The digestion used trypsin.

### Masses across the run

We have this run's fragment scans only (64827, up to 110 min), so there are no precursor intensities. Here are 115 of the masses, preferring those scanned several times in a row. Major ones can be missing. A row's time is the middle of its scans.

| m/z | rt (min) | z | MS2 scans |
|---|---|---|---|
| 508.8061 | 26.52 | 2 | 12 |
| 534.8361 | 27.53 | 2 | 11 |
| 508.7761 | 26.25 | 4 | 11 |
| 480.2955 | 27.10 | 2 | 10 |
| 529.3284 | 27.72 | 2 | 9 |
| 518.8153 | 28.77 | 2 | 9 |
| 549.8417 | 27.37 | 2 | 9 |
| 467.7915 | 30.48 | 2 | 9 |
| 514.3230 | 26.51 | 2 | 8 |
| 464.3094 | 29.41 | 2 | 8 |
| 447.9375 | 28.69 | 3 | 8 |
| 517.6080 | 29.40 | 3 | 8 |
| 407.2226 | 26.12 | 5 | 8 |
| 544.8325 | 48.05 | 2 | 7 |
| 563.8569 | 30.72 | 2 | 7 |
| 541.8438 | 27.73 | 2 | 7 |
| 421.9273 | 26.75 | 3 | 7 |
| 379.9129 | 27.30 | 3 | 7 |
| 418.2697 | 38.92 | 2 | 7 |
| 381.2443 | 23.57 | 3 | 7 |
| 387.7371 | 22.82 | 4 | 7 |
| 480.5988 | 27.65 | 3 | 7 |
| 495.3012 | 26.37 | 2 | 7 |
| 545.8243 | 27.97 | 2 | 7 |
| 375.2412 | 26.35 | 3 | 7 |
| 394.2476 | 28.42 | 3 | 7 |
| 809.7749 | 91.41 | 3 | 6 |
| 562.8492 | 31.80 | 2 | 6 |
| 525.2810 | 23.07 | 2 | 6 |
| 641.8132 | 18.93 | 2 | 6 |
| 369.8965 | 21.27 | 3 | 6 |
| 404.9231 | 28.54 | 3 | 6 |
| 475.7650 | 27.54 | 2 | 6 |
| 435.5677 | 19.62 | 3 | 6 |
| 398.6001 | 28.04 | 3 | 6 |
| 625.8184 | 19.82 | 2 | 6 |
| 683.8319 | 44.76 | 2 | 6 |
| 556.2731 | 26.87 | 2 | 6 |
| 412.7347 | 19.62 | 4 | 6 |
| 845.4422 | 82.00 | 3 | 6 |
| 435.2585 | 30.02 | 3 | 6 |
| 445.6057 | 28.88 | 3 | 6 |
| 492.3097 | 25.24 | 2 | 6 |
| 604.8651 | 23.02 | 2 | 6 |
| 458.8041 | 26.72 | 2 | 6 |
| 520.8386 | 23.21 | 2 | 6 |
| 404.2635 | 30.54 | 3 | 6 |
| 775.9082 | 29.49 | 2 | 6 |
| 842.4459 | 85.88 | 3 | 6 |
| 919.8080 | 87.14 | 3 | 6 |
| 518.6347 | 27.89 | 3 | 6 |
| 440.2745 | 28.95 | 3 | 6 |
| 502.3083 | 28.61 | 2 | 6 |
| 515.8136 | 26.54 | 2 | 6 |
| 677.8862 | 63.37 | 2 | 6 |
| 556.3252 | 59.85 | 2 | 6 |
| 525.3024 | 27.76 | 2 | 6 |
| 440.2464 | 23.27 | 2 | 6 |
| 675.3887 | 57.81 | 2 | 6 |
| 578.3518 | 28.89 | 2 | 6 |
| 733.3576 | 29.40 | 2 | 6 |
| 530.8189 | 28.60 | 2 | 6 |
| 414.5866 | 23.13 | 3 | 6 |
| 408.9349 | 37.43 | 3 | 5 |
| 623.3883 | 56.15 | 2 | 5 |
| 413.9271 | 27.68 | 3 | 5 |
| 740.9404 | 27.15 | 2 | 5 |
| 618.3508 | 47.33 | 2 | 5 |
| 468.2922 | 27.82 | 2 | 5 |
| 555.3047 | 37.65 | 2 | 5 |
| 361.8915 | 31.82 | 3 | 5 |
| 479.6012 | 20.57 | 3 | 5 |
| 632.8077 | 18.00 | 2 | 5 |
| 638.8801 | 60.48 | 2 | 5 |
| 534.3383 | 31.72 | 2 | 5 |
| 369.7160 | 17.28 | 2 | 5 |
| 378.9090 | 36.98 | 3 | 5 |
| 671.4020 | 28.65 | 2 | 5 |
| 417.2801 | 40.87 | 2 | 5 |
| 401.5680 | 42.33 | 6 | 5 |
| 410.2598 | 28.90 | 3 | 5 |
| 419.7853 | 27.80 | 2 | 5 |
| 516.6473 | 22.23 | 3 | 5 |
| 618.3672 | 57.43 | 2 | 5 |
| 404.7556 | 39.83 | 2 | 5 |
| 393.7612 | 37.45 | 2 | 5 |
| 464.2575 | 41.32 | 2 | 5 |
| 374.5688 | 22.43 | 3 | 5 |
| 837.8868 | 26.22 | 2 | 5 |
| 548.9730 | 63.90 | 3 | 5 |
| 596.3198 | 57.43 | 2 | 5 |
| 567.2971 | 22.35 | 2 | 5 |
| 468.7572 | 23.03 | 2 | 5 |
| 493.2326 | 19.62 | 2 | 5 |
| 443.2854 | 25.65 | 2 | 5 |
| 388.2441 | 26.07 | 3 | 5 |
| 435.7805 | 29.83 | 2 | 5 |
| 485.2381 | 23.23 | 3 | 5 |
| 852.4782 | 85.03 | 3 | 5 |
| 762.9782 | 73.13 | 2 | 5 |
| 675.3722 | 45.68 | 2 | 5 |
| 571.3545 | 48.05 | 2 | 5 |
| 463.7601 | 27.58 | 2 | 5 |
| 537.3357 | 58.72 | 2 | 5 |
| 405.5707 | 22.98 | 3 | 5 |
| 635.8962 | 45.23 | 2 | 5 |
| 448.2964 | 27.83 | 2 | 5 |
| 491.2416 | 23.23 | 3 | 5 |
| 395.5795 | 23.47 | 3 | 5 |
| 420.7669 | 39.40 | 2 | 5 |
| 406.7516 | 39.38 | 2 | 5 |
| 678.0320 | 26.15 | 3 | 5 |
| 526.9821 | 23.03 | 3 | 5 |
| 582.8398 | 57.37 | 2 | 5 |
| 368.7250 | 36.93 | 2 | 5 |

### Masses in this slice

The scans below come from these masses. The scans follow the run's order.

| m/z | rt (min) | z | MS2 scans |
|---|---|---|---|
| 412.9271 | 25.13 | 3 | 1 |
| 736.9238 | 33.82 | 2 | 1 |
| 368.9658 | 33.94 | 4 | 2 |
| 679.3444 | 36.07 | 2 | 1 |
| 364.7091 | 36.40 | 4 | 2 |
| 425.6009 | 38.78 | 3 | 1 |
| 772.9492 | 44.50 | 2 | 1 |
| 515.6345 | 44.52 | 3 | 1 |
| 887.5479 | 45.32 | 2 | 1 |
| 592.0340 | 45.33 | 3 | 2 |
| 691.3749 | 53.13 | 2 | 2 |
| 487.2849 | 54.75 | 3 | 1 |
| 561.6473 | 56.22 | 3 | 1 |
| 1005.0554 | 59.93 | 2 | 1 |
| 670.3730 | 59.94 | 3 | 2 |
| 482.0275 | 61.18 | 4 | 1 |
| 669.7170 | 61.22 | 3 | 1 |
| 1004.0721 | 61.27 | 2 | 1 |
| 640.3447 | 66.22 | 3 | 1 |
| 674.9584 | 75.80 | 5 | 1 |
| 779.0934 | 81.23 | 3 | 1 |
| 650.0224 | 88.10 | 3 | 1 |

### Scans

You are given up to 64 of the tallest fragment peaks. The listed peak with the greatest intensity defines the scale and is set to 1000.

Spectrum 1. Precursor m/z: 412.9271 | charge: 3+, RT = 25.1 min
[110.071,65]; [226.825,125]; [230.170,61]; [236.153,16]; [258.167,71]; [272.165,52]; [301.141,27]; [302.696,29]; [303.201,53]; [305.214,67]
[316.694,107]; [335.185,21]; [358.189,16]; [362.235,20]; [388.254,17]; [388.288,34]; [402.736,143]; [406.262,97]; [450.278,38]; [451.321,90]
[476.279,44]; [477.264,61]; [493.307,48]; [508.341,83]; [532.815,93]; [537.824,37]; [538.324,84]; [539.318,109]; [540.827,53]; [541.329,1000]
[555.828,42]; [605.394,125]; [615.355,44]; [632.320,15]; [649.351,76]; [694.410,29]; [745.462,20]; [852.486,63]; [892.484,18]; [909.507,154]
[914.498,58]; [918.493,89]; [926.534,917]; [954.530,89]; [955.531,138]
Best hit: [TMTpro]-GGGRPGK[TMTpro]
Certainty: 0.90
Matched peaks:
ion	m/z
y(1)	451.321
y(2)	508.341
y(3)	605.394
y(3)²⁺	303.201
b(1)	362.235
b(3)	476.279
b(4)²⁺	316.694
b(4)-NH3	615.355
intact tag	305.214

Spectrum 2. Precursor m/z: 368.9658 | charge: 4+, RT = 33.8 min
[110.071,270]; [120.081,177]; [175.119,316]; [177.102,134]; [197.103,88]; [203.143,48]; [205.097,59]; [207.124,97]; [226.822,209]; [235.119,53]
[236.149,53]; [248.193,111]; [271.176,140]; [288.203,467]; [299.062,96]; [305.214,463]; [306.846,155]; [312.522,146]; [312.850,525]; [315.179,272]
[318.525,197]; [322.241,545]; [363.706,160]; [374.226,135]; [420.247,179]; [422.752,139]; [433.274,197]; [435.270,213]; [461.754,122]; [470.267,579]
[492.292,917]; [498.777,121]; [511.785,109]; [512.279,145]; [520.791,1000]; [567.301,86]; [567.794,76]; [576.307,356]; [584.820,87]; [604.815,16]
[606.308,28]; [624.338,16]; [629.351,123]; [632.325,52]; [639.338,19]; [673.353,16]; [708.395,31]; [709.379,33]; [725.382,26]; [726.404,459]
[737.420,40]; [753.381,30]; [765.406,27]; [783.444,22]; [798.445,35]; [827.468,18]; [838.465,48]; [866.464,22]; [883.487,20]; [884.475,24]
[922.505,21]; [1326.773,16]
Best hit: [TMTpro]-QTGRPHGFLR
Certainty: 0.99
Matched peaks:
ion	m/z
y(1)	175.119
y(2)	288.203
y(3)	435.270
y(4)	492.292
y(5)	629.351
y(5)²⁺	315.179
y(6)	726.404
y(6)²⁺	363.706
y(8)²⁺	470.267
y(9)²⁺	520.791
b(1)	433.274
b(4)²⁺	374.226
b(5)²⁺	422.752
y(2)-NH3	271.176
y(6)-NH3	709.379
y(8)-NH3	922.505
y(8)-NH3²⁺	461.754
y(9)-H2O²⁺	511.785
y(9)-NH3²⁺	512.279
b(5)-NH3	827.468
int. GF-CO	177.102
int. GF	205.097
int. PH-CO	207.124
int. PH	235.119
H immonium	110.071
F immonium	120.081
intact tag	305.214

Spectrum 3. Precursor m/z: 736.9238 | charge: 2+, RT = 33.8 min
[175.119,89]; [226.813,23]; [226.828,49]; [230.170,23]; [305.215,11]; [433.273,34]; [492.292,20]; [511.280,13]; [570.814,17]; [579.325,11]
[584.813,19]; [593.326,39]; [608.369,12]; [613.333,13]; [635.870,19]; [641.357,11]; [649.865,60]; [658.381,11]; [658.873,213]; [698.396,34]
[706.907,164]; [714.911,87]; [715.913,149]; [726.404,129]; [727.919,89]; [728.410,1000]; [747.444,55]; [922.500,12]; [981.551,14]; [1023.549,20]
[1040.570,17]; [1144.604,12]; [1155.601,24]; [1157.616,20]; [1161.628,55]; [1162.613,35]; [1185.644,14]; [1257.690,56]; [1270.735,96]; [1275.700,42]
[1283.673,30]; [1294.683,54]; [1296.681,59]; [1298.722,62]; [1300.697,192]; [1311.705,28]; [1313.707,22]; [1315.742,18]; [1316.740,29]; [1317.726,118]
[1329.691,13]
The same neutral mass as scan 2, at another charge and at about the same time. Shared peaks include that scan's b(1), y(1), y(4) and y(6).
Best hit: [TMTpro]-QTGRPHGFLR
Certainty: 0.99
Matched peaks:
ion	m/z
y(1)	175.119
y(4)	492.292
y(6)	726.404
y(9)	1040.570
b(1)	433.273
b(4)	747.444
b(6)	981.551
b(8)	1185.644
b(8)²⁺	593.326
b(9)	1298.722
b(9)²⁺	649.865
y(8)-NH3	922.500
y(9)-NH3	1023.549
b(7)-NH3²⁺	511.280
b(8)-NH3²⁺	584.813
b(9)-NH3²⁺	641.357
a(9)	1270.735
precursor-H2O²⁺	727.919
precursor-NH3²⁺	728.410
intact tag	305.215

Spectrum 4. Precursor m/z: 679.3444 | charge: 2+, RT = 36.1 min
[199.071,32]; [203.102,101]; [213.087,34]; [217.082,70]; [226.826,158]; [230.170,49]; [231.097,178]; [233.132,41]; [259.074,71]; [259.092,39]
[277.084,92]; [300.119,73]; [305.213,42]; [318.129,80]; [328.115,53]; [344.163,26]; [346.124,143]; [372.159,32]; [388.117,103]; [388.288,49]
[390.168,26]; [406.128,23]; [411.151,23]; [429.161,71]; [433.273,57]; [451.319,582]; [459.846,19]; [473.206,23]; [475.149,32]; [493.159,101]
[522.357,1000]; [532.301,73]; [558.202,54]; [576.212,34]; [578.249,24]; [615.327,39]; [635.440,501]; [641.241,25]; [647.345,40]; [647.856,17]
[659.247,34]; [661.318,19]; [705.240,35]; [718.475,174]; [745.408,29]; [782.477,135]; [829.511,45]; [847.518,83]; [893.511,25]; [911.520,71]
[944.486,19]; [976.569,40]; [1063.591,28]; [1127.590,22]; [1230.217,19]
Best hit: TESEEM[Oxidation]LAK[TMTpro]
Certainty: 0.99
Matched peaks:
ion	m/z
y(1)	451.319
y(2)	522.357
y(3)	635.440
y(4)	782.477
y(5)	911.520
y(7)	1127.590
b(2)	231.097
b(3)	318.129
b(5)	576.212
y(4)-CH4SO	718.475
y(5)-CH4SO	847.518
y(5)-H2O	893.511
y(7)-CH4SO	1063.591
b(2)-H2O	213.087
b(3)-H2O	300.119
b(4)-H2O	429.161
b(5)-H2O	558.202
b(6)-CH4SO	659.247
b(6)-H2O	705.240
a(2)	203.102
precursor-CH4SO²⁺	647.345
int. ES-H2O	199.071
int. ES	217.082
int. EM[Oxidation]-H2O	259.074
int. EE	259.092
int. EM[Oxidation]	277.084
int. ESE-H2O	328.115
int. ESE	346.124
int. EM[Oxidation]L-H2O	372.159
int. EEM[Oxidation]-H2O	388.117
int. EM[Oxidation]L	390.168
int. EEM[Oxidation]	406.128
int. SEEM[Oxidation]	493.159
intact tag	305.213

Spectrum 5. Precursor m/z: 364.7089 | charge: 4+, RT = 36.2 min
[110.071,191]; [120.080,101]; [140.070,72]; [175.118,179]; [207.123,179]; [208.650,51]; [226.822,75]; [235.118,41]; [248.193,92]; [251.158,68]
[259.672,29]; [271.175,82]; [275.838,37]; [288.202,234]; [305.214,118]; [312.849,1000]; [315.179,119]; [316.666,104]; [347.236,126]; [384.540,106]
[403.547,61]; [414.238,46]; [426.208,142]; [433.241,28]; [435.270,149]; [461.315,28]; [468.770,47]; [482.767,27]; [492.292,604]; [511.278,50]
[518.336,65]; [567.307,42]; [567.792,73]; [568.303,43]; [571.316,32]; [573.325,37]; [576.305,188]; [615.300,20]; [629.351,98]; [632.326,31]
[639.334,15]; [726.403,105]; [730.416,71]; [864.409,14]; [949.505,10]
Against scan 3, the neutral mass is about 17.03 Da lighter. Shared peaks include scan 3's y(1), y(4) and y(6). Moved by the same mass: that scan's b(4) to 730.416.
Best hit: [TMTpro]-Q[Ammonia-loss]TGRPHGFLR
Certainty: 0.65
Other candidates: something else [0.35]
Matched peaks:
ion	m/z
y(1)	175.118
y(2)	288.202
y(3)	435.270
y(4)	492.292
y(5)	629.351
y(5)²⁺	315.179
y(6)	726.403
b(4)	730.416
b(5)²⁺	414.238
b(6)²⁺	482.767
b(7)²⁺	511.278
y(2)-NH3	271.175
y(7)-NH3²⁺	433.241
int. PH-CO	207.123
int. PH	235.118
H immonium	110.071
F immonium	120.080
intact tag	305.214

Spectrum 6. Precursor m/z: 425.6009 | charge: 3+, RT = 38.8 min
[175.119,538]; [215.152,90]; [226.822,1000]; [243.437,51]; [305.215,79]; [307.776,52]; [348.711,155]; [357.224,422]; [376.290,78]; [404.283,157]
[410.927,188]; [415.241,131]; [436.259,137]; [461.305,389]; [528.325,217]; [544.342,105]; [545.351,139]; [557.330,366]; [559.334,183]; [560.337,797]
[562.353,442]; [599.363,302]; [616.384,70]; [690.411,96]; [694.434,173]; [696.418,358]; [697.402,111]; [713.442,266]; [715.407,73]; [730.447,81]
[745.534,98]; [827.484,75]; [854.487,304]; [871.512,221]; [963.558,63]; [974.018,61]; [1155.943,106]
Best hit: [TMTpro]-VGTPAITRR
Certainty: 0.99
Matched peaks:
ion	m/z
y(1)	175.119
y(4)	545.351
y(5)	616.384
y(6)	713.442
y(6)²⁺	357.224
y(8)	871.512
y(8)²⁺	436.259
b(1)	404.283
b(2)	461.305
b(3)	562.353
b(5)	730.447
y(3)-NH3	415.241
y(4)-NH3	528.325
y(5)-NH3	599.363
y(6)-NH3	696.418
y(6)-NH3²⁺	348.711
y(8)-NH3	854.487
b(3)-H2O	544.342
a(1)	376.290
intact tag	305.215

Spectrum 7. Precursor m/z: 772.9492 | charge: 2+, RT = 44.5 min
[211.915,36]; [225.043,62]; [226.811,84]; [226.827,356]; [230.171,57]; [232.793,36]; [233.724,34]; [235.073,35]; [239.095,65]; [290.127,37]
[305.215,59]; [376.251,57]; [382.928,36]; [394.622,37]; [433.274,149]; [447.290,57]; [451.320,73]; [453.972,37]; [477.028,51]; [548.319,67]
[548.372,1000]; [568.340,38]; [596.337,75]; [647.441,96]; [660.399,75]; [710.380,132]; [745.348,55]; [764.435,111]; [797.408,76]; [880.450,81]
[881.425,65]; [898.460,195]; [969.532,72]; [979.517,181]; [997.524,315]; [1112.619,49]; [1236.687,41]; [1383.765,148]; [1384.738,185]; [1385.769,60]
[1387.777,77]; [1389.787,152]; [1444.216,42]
Best hit: [TMTpro]-QYNSTVPK[TMTpro]
Certainty: 0.99
Matched peaks:
ion	m/z
y(1)	451.320
y(2)	548.372
y(3)	647.441
y(7)	1112.619
b(1)	433.274
b(2)	596.337
b(3)	710.380
b(4)	797.408
b(5)	898.460
b(6)	997.524
b(5)-H2O	880.450
b(5)-NH3	881.425
b(6)-H2O	979.517
a(2)	568.340
a(6)	969.532
precursor-NH3²⁺	764.435
intact tag	305.215

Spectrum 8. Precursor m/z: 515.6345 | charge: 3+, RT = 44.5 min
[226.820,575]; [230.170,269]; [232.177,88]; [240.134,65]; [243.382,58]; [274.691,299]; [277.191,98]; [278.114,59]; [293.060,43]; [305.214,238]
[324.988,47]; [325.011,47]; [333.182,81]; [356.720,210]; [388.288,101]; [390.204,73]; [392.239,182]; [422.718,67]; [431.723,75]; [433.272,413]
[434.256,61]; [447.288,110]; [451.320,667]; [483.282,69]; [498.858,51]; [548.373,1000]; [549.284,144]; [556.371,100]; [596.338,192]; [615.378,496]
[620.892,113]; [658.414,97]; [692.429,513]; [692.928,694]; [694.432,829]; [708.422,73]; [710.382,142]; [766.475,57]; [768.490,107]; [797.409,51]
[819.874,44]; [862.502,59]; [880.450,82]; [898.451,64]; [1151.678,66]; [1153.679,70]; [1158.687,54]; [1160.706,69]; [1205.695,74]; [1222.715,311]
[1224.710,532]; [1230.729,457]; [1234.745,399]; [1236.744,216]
The same neutral mass as scan 7, at another charge and at about the same time. Shared peaks include scan 7's b(1), b(2), b(3), b(4), b(5), y(1) and y(2).
Best hit: [TMTpro]-QYNSTVPK[TMTpro]
Certainty: 0.99
Matched peaks:
ion	m/z
y(1)	451.320
y(2)	548.373
y(2)²⁺	274.691
b(1)	433.272
b(2)	596.338
b(3)	710.382
b(4)	797.409
b(5)	898.451
b(5)-H2O	880.450
intact tag	305.214

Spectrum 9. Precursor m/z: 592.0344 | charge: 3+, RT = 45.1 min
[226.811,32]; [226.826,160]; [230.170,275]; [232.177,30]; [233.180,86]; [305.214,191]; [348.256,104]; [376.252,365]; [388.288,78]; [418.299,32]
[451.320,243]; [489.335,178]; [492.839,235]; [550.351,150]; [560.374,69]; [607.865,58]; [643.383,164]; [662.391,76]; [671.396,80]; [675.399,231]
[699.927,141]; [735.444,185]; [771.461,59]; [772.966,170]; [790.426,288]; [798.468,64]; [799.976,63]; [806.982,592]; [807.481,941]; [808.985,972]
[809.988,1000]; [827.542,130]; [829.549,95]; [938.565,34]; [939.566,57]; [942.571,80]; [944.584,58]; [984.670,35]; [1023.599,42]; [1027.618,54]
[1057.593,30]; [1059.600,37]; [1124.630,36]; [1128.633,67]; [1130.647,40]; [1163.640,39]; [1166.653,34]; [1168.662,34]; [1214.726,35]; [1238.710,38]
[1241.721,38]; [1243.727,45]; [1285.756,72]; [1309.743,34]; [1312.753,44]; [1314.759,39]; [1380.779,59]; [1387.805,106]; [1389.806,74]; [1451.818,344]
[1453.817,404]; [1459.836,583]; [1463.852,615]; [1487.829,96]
Best hit: [TMTpro]-AIADDTK[TMTpro]K[TMTpro]
Certainty: 0.99
Matched peaks:
ion	m/z
y(1)	451.320
y(3)	984.670
y(3)²⁺	492.839
y(4)²⁺	550.351
y(5)	1214.726
y(5)²⁺	607.865
y(6)	1285.756
y(6)²⁺	643.383
y(7)²⁺	699.927
b(1)	376.252
b(2)	489.335
b(3)	560.374
b(4)	675.399
b(5)	790.426
b(7)²⁺	662.391
a(1)	348.256
intact tag	305.214

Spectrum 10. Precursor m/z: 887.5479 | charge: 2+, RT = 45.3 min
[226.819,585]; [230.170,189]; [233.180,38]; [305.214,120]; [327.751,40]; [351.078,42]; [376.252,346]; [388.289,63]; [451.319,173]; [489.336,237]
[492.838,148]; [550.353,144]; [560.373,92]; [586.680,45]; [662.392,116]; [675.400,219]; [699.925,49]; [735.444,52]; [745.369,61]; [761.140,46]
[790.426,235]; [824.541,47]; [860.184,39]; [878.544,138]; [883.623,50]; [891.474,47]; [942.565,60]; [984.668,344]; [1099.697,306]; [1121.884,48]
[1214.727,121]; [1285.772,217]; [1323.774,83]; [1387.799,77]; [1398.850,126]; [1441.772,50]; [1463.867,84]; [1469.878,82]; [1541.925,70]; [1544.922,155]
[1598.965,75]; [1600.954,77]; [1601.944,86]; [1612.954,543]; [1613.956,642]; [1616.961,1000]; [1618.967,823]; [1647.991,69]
Same neutral mass as scan 9, at another charge and at about the same time. Recurring here: scan 9's b(5), b(7)²⁺, y(1), y(3), y(4)²⁺, y(5), y(6) and y(7)²⁺.
Best hit: [TMTpro]-AIADDTK[TMTpro]K[TMTpro]
Certainty: 0.99
Matched peaks:
ion	m/z
y(1)	451.319
y(2)	883.623
y(3)	984.668
y(4)	1099.697
y(4)²⁺	550.353
y(5)	1214.727
y(6)	1285.772
y(7)	1398.850
y(7)²⁺	699.925
b(1)	376.252
b(2)	489.336
b(3)	560.373
b(4)	675.400
b(5)	790.426
b(6)	891.474
b(7)	1323.774
b(7)²⁺	662.392
precursor-H2O²⁺	878.544
intact tag	305.214

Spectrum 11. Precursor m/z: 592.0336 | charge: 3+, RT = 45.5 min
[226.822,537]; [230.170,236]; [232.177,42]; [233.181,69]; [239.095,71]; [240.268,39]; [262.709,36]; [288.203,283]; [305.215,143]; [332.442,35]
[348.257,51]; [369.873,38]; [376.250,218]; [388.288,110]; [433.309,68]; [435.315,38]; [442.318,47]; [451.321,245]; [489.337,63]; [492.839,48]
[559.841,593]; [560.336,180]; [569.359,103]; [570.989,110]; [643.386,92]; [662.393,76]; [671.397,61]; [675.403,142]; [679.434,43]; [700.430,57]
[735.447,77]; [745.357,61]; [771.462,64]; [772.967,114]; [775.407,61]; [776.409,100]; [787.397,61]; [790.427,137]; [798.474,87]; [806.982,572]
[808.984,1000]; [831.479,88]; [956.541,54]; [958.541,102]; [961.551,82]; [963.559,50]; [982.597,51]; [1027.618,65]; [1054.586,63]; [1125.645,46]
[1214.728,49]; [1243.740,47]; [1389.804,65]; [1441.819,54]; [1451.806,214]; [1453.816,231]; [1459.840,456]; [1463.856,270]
The same neutral mass as scan 10, in a different charge state and at about the same time. The peaks in common include that scan's b(1), b(2), b(4), b(5), b(7)²⁺, y(1) and y(5).
Best hit: [TMTpro]-AIADDTK[TMTpro]K[TMTpro]
Certainty: 0.90
Matched peaks:
ion	m/z
y(1)	451.321
y(2)²⁺	442.318
y(3)²⁺	492.839
y(5)	1214.728
y(6)²⁺	643.386
b(1)	376.250
b(2)	489.337
b(4)	675.403
b(5)	790.427
b(7)²⁺	662.393
y(1)-H2O	433.309
a(1)	348.257
intact tag	305.215

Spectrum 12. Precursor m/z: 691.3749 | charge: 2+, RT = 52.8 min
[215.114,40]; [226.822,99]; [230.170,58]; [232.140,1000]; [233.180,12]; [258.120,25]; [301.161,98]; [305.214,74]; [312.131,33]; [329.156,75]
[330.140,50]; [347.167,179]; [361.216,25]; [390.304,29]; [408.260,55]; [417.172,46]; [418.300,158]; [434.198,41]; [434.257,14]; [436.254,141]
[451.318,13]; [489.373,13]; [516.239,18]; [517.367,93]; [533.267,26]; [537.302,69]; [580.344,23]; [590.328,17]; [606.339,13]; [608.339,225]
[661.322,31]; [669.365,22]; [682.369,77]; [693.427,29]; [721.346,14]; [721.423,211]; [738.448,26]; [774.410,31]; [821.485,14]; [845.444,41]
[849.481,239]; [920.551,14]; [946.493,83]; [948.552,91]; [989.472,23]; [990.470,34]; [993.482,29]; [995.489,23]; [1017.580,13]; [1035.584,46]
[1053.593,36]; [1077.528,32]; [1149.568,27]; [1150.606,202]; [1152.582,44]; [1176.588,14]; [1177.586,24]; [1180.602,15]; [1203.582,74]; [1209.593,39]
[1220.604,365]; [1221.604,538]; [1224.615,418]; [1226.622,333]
Best hit: [TMTpro]-MTALQVSN[Deamidated]GR
Certainty: 0.99
Matched peaks:
ion	m/z
y(2)	232.140
y(3)	347.167
y(4)	434.198
y(5)	533.267
y(6)	661.322
y(7)	774.410
y(8)	845.444
y(9)	946.493
b(1)	436.254
b(2)	537.302
b(3)	608.339
b(4)	721.423
b(5)	849.481
b(6)	948.552
b(7)	1035.584
b(8)	1150.606
y(2)-NH3	215.114
y(3)-H2O	329.156
y(3)-NH3	330.140
y(4)-NH3	417.172
y(5)-NH3	516.239
b(3)-H2O	590.328
b(7)-H2O	1017.580
a(1)	408.260
a(3)	580.344
a(4)	693.427
a(5)	821.485
a(6)	920.551
precursor-H2O²⁺	682.369
intact tag	305.214

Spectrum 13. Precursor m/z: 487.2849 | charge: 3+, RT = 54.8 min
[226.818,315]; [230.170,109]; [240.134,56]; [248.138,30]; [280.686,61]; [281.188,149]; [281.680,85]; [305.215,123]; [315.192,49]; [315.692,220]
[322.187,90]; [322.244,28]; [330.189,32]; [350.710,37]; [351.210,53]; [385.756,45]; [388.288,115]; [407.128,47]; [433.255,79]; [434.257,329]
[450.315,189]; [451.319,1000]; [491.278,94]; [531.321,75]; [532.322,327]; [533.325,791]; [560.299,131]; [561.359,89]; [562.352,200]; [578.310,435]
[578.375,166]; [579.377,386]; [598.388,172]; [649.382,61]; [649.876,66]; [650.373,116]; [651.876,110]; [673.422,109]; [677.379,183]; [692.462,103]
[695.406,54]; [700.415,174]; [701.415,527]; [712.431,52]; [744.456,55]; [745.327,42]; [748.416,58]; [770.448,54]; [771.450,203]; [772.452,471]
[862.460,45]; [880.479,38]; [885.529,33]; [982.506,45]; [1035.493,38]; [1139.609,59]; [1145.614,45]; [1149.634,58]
Best hit: [TMTpro]-GESVANFK[TMTpro]
Certainty: 0.99
Matched peaks:
ion	m/z
y(1)	451.319
y(2)	598.388
y(3)	712.431
b(2)	491.278
b(3)	578.310
b(4)	677.379
b(5)	748.416
b(6)	862.460
y(3)-NH3	695.406
y(5)-NH3²⁺	433.255
b(3)-H2O	560.299
a(4)	649.382
intact tag	305.215

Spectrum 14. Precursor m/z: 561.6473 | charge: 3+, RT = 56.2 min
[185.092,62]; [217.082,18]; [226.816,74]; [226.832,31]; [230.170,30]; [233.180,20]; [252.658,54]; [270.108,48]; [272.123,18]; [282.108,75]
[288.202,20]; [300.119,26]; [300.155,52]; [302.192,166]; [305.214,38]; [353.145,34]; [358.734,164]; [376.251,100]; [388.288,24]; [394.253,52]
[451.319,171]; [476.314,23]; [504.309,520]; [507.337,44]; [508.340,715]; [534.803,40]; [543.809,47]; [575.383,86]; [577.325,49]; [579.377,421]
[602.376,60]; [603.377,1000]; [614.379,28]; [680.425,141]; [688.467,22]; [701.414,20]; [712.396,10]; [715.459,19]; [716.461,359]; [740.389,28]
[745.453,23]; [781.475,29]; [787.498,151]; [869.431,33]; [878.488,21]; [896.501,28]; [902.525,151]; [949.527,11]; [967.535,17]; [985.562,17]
Best hit: [TMTpro]-TGNYELSYK[TMTpro]
Certainty: 0.90
Matched peaks:
ion	m/z
y(1)	451.319
y(2)	614.379
y(3)	701.414
b(3)	577.325
b(4)	740.389
b(5)	869.431
a(4)	712.396
intact tag	305.214

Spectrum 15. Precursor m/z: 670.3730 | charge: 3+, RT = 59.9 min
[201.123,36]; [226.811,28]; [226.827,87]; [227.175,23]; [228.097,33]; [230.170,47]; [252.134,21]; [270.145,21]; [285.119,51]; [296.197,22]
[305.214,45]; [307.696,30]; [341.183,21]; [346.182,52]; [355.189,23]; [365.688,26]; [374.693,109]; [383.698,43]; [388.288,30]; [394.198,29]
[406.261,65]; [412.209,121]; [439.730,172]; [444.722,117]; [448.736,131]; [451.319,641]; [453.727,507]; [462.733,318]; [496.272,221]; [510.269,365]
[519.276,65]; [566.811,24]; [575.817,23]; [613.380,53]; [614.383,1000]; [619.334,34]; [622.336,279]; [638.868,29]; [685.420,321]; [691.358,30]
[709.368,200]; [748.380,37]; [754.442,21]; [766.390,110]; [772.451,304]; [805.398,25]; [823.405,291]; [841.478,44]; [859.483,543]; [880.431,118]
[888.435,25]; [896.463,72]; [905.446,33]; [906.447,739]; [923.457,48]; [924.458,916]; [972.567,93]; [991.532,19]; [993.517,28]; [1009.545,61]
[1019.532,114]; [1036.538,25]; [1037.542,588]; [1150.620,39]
Best hit: [TMTpro]-TSESGGTLISSAYK[TMTpro]
Certainty: 0.99
Matched peaks:
ion	m/z
y(1)	451.319
y(2)	614.383
y(2)²⁺	307.696
y(3)	685.420
y(4)	772.451
y(5)	859.483
y(6)	972.567
b(1)	406.261
b(3)	622.336
b(4)	709.368
b(5)	766.390
b(6)	823.405
b(7)	924.458
b(8)	1037.542
b(9)	1150.620
y(4)-H2O	754.442
y(5)-H2O	841.478
b(4)-H2O	691.358
b(5)-H2O	748.380
b(6)-H2O	805.398
b(7)-H2O	906.447
b(8)-H2O	1019.532
a(7)	896.463
a(8)	1009.545
int. IS	201.123
int. LI	227.175
intact tag	305.214

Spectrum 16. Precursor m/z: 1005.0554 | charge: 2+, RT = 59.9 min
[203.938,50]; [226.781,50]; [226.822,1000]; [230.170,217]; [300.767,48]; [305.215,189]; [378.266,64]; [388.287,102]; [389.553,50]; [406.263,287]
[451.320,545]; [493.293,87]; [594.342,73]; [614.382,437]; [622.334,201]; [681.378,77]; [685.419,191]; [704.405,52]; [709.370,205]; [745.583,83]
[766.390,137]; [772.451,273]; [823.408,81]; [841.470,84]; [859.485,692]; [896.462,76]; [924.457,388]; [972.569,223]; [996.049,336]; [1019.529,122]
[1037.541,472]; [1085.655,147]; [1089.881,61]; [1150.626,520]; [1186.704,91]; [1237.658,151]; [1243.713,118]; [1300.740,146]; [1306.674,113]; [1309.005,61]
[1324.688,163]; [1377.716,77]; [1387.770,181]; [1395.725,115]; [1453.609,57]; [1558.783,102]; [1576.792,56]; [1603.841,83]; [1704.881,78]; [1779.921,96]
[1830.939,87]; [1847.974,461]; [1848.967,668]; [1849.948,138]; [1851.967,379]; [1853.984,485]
The same neutral mass as scan 15, in a different charge state and at about the same time. Recurring here: scan 15's b(8), b(9), y(1), y(2), y(3), y(4), y(5) and y(6).
Best hit: [TMTpro]-TSESGGTLISSAYK[TMTpro]
Certainty: 0.99
Matched peaks:
ion	m/z
y(1)	451.320
y(2)	614.382
y(3)	685.419
y(4)	772.451
y(5)	859.485
y(6)	972.569
y(7)	1085.655
y(8)	1186.704
y(9)	1243.713
y(10)	1300.740
y(11)	1387.770
y(13)	1603.841
b(1)	406.263
b(2)	493.293
b(3)	622.334
b(4)	709.370
b(5)	766.390
b(6)	823.408
b(7)	924.457
b(8)	1037.541
b(9)	1150.626
b(10)	1237.658
b(11)	1324.688
b(12)	1395.725
b(13)	1558.783
y(5)-H2O	841.470
b(8)-H2O	1019.529
b(11)-H2O	1306.674
b(12)-H2O	1377.716
a(1)	378.266
a(3)	594.342
a(7)	896.462
precursor-H2O²⁺	996.049
intact tag	305.215

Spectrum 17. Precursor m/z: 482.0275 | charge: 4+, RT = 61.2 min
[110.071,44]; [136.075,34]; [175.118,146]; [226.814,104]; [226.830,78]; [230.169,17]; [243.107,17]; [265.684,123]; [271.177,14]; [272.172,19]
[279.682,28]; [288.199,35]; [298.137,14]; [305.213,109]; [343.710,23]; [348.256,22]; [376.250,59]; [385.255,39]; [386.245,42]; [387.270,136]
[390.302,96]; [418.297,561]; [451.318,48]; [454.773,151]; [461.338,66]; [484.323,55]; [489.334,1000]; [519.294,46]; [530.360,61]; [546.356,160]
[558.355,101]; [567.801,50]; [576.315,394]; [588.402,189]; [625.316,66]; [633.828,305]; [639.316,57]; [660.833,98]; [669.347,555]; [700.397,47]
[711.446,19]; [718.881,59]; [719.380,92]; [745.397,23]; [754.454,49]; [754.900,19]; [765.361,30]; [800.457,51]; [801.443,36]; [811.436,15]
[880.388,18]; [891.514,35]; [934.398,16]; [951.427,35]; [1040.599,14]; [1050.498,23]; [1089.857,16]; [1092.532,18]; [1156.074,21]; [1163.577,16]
Best hit: [TMTpro]-LAVADNEHLRDVLR
Certainty: 0.99
Matched peaks:
ion	m/z
y(1)	175.118
y(2)	288.199
y(3)	387.270
y(6)²⁺	386.245
y(7)²⁺	454.773
y(8)²⁺	519.294
y(9)²⁺	576.315
y(10)²⁺	633.828
y(11)²⁺	669.347
y(12)²⁺	718.881
b(1)	418.297
b(2)	489.334
b(3)	588.402
y(2)-NH3	271.177
y(6)-NH3	754.454
y(7)-NH3	891.514
y(9)-NH3²⁺	567.801
y(10)-NH3²⁺	625.316
y(11)-NH3²⁺	660.833
y(13)-H2O²⁺	745.397
a(1)	390.302
a(2)	461.338
H immonium	110.071
intact tag	305.213
y(12)²⁺ isotope	719.380

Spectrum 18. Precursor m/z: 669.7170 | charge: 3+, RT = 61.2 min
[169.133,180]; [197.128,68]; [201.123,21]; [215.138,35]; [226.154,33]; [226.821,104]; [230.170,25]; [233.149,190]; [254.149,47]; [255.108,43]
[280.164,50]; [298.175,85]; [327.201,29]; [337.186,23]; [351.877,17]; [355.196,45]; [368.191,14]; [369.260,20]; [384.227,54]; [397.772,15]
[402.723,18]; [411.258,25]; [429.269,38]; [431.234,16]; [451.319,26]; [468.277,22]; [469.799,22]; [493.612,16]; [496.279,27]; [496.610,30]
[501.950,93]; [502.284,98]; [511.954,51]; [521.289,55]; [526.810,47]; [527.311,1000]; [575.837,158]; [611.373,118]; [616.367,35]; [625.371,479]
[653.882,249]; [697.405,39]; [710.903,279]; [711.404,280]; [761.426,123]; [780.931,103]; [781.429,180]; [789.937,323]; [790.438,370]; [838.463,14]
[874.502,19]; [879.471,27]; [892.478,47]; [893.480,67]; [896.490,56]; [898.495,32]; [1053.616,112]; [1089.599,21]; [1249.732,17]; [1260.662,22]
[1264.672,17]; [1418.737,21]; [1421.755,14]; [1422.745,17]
Best hit: [TMTpro]-K[TMTpro]GSGDPVGNTGPVTI
Certainty: 0.99
Matched peaks:
ion	m/z
y(2)	233.149
y(4)	429.269
b(1)²⁺	369.260
b(2)²⁺	397.772
b(4)²⁺	469.799
b(5)	1053.616
b(5)²⁺	527.311
b(6)²⁺	575.837
b(7)	1249.732
b(7)²⁺	625.371
b(8)²⁺	653.882
b(9)²⁺	710.903
b(10)²⁺	761.426
b(11)²⁺	789.937
b(12)²⁺	838.463
y(2)-H2O	215.138
y(4)-H2O	411.258
y(5)-H2O	468.277
b(7)-H2O²⁺	616.367
b(11)-H2O²⁺	780.931
b(11)-NH3²⁺	781.429
int. PV-CO	169.133
int. PV	197.128
int. VT	201.123
int. PVG	254.149
int. PVT-H2O	280.164
int. PVT	298.175
int. TGPV	355.196
int. PVGN	368.191
b(9)²⁺ isotope	711.404
b(11)²⁺ isotope	790.438

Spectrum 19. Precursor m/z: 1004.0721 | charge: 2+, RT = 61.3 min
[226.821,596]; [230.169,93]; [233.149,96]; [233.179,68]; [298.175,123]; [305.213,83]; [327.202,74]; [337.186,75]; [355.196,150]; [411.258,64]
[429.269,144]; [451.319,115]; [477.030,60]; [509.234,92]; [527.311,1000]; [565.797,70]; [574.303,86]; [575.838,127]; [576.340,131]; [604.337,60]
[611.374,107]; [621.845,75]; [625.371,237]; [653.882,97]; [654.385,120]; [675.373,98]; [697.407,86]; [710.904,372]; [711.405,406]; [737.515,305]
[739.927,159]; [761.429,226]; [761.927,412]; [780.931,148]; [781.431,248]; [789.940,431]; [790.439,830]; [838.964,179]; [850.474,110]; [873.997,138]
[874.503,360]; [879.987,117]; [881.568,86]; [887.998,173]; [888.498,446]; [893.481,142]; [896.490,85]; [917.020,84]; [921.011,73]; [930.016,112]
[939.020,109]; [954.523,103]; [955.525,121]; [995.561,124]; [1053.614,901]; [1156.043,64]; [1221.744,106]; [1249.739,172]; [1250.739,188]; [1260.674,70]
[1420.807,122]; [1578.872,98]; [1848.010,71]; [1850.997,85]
Same neutral mass as scan 18, at another charge and at about the same time. Shared peaks include scan 18's b(7), b(7)²⁺, b(8)²⁺, b(9)²⁺, b(10)²⁺, b(11)²⁺, y(2) and y(4).
Best hit: [TMTpro]-K[TMTpro]GSGDPVGNTGPVTI
Certainty: 0.99
Matched peaks:
ion	m/z
y(2)	233.149
y(4)	429.269
y(10)	954.523
b(1)	737.515
b(3)	881.568
b(5)	1053.614
b(7)	1249.739
b(7)²⁺	625.371
b(8)²⁺	653.882
b(9)	1420.807
b(9)²⁺	710.904
b(10)²⁺	761.429
b(11)	1578.872
b(11)²⁺	789.940
b(13)²⁺	887.998
y(4)-H2O	411.258
b(11)-H2O²⁺	780.931
b(11)-NH3²⁺	781.431
b(14)-NH3²⁺	930.016
a(7)	1221.744
precursor-NH3²⁺	995.561
int. PVT	298.175
int. TGPV	355.196
intact tag	305.213
b(8)²⁺ isotope	654.385
b(9)²⁺ isotope	711.405
b(10)²⁺ isotope	761.927
y(10) isotope	955.525
b(7) isotope	1250.739

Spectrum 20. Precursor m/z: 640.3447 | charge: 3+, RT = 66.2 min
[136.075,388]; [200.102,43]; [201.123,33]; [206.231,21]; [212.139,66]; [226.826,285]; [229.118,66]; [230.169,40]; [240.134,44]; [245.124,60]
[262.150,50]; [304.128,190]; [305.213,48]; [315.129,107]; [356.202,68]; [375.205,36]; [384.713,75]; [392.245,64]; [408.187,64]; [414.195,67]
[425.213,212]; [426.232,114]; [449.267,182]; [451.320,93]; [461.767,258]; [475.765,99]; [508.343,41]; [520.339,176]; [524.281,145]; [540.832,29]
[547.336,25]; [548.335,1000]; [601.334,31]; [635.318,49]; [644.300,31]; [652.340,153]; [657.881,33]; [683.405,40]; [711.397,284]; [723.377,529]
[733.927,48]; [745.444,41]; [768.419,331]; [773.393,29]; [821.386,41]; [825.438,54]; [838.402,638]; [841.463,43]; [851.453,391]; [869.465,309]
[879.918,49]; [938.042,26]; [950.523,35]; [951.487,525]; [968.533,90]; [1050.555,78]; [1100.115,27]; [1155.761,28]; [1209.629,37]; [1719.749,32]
Best hit: [TMTpro]-SGVYGTVIDAQVYSR
Certainty: 0.99
Matched peaks:
ion	m/z
y(2)	262.150
y(3)	425.213
y(4)	524.281
y(5)	652.340
y(6)	723.377
y(7)	838.402
y(8)	951.487
y(9)	1050.555
b(1)	392.245
b(2)	449.267
b(3)	548.335
b(4)	711.397
b(5)	768.419
b(6)	869.465
b(7)	968.533
y(2)-NH3	245.124
y(3)-NH3	408.187
y(5)-NH3	635.318
b(6)-H2O	851.453
b(7)-H2O	950.523
a(3)	520.339
a(4)	683.405
int. AQ	200.102
int. TV	201.123
int. ID	229.118
int. DAQ	315.129
int. DAQV	414.195
Y immonium	136.075
intact tag	305.213

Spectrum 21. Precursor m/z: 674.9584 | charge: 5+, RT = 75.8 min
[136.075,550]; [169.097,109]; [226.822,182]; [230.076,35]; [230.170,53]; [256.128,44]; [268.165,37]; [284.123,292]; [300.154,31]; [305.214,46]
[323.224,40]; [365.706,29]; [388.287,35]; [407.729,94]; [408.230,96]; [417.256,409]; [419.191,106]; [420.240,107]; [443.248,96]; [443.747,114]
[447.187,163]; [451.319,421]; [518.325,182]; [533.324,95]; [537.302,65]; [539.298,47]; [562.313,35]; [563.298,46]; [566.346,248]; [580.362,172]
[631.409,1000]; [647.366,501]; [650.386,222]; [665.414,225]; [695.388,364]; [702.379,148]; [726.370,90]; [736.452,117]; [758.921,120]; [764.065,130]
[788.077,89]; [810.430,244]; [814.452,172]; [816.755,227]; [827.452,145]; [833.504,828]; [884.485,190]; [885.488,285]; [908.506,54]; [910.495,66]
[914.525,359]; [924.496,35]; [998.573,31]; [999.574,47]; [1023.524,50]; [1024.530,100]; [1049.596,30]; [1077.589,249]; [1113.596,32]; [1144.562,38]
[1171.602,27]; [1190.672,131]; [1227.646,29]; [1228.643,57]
Best hit: [TMTpro]-DINYLSALEEAGHHIAPAARDEAGNK[TMTpro]
Certainty: 0.99
Matched peaks:
ion	m/z
y(1)	451.319
y(11)²⁺	702.379
y(12)²⁺	758.921
y(13)²⁺	827.452
y(15)²⁺	924.496
y(17)²⁺	1024.530
y(18)³⁺	726.370
y(19)³⁺	764.065
y(21)³⁺	816.755
b(1)	420.240
b(2)	533.324
b(3)	647.366
b(4)	810.430
Y immonium	136.075
intact tag	305.214
Looks chimeric with: [TMTpro]-GGVIPGEYIPAVDK[TMTpro], 3+, precursor 675.06. Ions: b(3) 518.325, y(2) 566.346, b(4) 631.409, y(3) 665.414, y(4) 736.452, y(5) 833.504, b(7) 914.525, b(8) 1077.589, b(9) 1190.672

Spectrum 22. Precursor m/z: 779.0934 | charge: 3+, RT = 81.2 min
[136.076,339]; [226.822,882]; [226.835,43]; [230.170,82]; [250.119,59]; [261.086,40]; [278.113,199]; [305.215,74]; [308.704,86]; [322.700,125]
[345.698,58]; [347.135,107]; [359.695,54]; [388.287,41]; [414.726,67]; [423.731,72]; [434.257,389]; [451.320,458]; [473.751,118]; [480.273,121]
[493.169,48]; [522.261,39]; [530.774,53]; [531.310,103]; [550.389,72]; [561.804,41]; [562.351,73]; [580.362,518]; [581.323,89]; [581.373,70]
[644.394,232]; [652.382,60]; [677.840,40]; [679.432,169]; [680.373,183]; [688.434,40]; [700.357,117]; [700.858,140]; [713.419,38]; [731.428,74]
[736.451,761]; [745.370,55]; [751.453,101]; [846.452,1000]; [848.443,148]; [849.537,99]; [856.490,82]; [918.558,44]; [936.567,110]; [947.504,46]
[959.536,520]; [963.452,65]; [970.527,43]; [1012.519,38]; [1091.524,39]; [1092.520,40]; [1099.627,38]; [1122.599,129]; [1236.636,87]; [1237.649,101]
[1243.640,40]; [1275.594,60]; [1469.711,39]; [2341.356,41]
Best hit: [TMTpro]-EPISDIYNYSIGVEK[TMTpro]
Certainty: 0.99
Matched peaks:
ion	m/z
y(1)	451.320
y(2)	580.362
y(3)	679.432
y(4)	736.451
y(5)	849.537
y(6)	936.567
y(7)	1099.627
b(1)	434.257
b(2)	531.310
b(3)	644.394
b(4)	731.428
b(5)	846.452
b(6)	959.536
b(7)	1122.599
b(8)	1236.636
y(2)-H2O	562.351
y(6)-H2O	918.558
b(4)-H2O	713.419
b(10)-NH3	1469.711
int. YN-CO	250.119
int. YN	278.113
Y immonium	136.076
intact tag	305.215
b(8) isotope	1237.649
Looks chimeric with: [TMTpro]-ATQAGDVFSWNGPVVEVTR, 3+, precursor 779.74. Ions: b(6) 848.443, y(8) 856.490, b(7) 947.504, y(9) 970.527, y(11) 1243.640

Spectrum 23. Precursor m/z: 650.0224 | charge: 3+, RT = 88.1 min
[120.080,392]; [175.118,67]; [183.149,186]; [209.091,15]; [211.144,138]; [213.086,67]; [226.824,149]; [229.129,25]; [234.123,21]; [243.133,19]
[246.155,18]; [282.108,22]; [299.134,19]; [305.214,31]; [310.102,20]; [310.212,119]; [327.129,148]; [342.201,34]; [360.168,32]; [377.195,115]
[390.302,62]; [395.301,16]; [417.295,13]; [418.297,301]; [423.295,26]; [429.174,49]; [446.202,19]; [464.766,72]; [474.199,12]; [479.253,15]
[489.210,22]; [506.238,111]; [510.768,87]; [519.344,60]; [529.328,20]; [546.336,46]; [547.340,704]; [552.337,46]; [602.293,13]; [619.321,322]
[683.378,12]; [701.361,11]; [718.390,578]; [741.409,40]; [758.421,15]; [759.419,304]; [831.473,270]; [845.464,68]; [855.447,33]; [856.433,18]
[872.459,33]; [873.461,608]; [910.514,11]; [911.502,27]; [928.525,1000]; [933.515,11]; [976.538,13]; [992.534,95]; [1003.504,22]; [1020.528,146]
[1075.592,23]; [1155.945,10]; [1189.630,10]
Best hit: [TMTpro]-IEPDNFPIVIEMAR
Certainty: 0.99
Matched peaks:
ion	m/z
y(1)	175.118
y(2)	246.155
y(3)	377.195
y(4)	506.238
y(5)	619.321
y(6)	718.390
y(7)	831.473
y(8)	928.525
y(8)²⁺	464.766
y(9)	1075.592
y(10)	1189.630
y(12)²⁺	701.361
b(1)	418.297
b(2)	547.340
b(4)	759.419
b(5)	873.461
b(6)	1020.528
y(2)-NH3	229.129
y(3)-NH3	360.168
y(4)-NH3	489.210
y(5)-NH3	602.293
y(8)-H2O	910.514
y(8)-NH3	911.502
b(2)-H2O	529.328
b(4)-H2O	741.409
b(5)-H2O	855.447
b(5)-NH3	856.433
b(6)-NH3	1003.504
a(1)	390.302
a(2)	519.344
a(5)	845.464
a(6)	992.534
int. PI-CO	183.149
int. PI	211.144
int. PD	213.086
int. IE	243.133
int. PIV	310.212
int. PDN	327.129
int. VIE	342.201
int. PIVI	423.295
int. PDNF	474.199
int. PIVIE	552.337
int. PIVIEM	683.378
F immonium	120.080
intact tag	305.214

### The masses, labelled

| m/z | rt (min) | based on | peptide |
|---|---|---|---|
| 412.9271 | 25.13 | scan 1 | [TMTpro]-GGGRPGK[TMTpro] |
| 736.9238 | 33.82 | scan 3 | [TMTpro]-QTGRPHGFLR |
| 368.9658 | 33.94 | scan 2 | [TMTpro]-QTGRPHGFLR |
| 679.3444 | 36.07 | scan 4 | TESEEM[Oxidation]LAK[TMTpro] |
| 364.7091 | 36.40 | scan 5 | [TMTpro]-Q[Ammonia-loss]TGRPHGFLR (uncertain) |
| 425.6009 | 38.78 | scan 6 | [TMTpro]-VGTPAITRR |
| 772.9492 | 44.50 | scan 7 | [TMTpro]-QYNSTVPK[TMTpro] |
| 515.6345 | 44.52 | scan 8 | [TMTpro]-QYNSTVPK[TMTpro] |
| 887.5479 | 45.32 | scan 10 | [TMTpro]-AIADDTK[TMTpro]K[TMTpro] |
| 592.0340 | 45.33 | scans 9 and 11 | [TMTpro]-AIADDTK[TMTpro]K[TMTpro] |
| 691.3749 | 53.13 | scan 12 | [TMTpro]-MTALQVSN[Deamidated]GR |
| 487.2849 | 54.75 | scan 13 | [TMTpro]-GESVANFK[TMTpro] |
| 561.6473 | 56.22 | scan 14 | [TMTpro]-TGNYELSYK[TMTpro] |
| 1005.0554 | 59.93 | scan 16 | [TMTpro]-TSESGGTLISSAYK[TMTpro] |
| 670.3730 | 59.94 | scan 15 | [TMTpro]-TSESGGTLISSAYK[TMTpro] |
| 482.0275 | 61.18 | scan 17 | [TMTpro]-LAVADNEHLRDVLR |
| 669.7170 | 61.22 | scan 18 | [TMTpro]-K[TMTpro]GSGDPVGNTGPVTI |
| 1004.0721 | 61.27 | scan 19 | [TMTpro]-K[TMTpro]GSGDPVGNTGPVTI |
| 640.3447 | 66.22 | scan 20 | [TMTpro]-SGVYGTVIDAQVYSR |
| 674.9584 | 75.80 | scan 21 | [TMTpro]-DINYLSALEEAGHHIAPAARDEAGNK[TMTpro] |
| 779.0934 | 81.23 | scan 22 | [TMTpro]-EPISDIYNYSIGVEK[TMTpro] |
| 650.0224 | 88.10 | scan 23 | [TMTpro]-IEPDNFPIVIEMAR |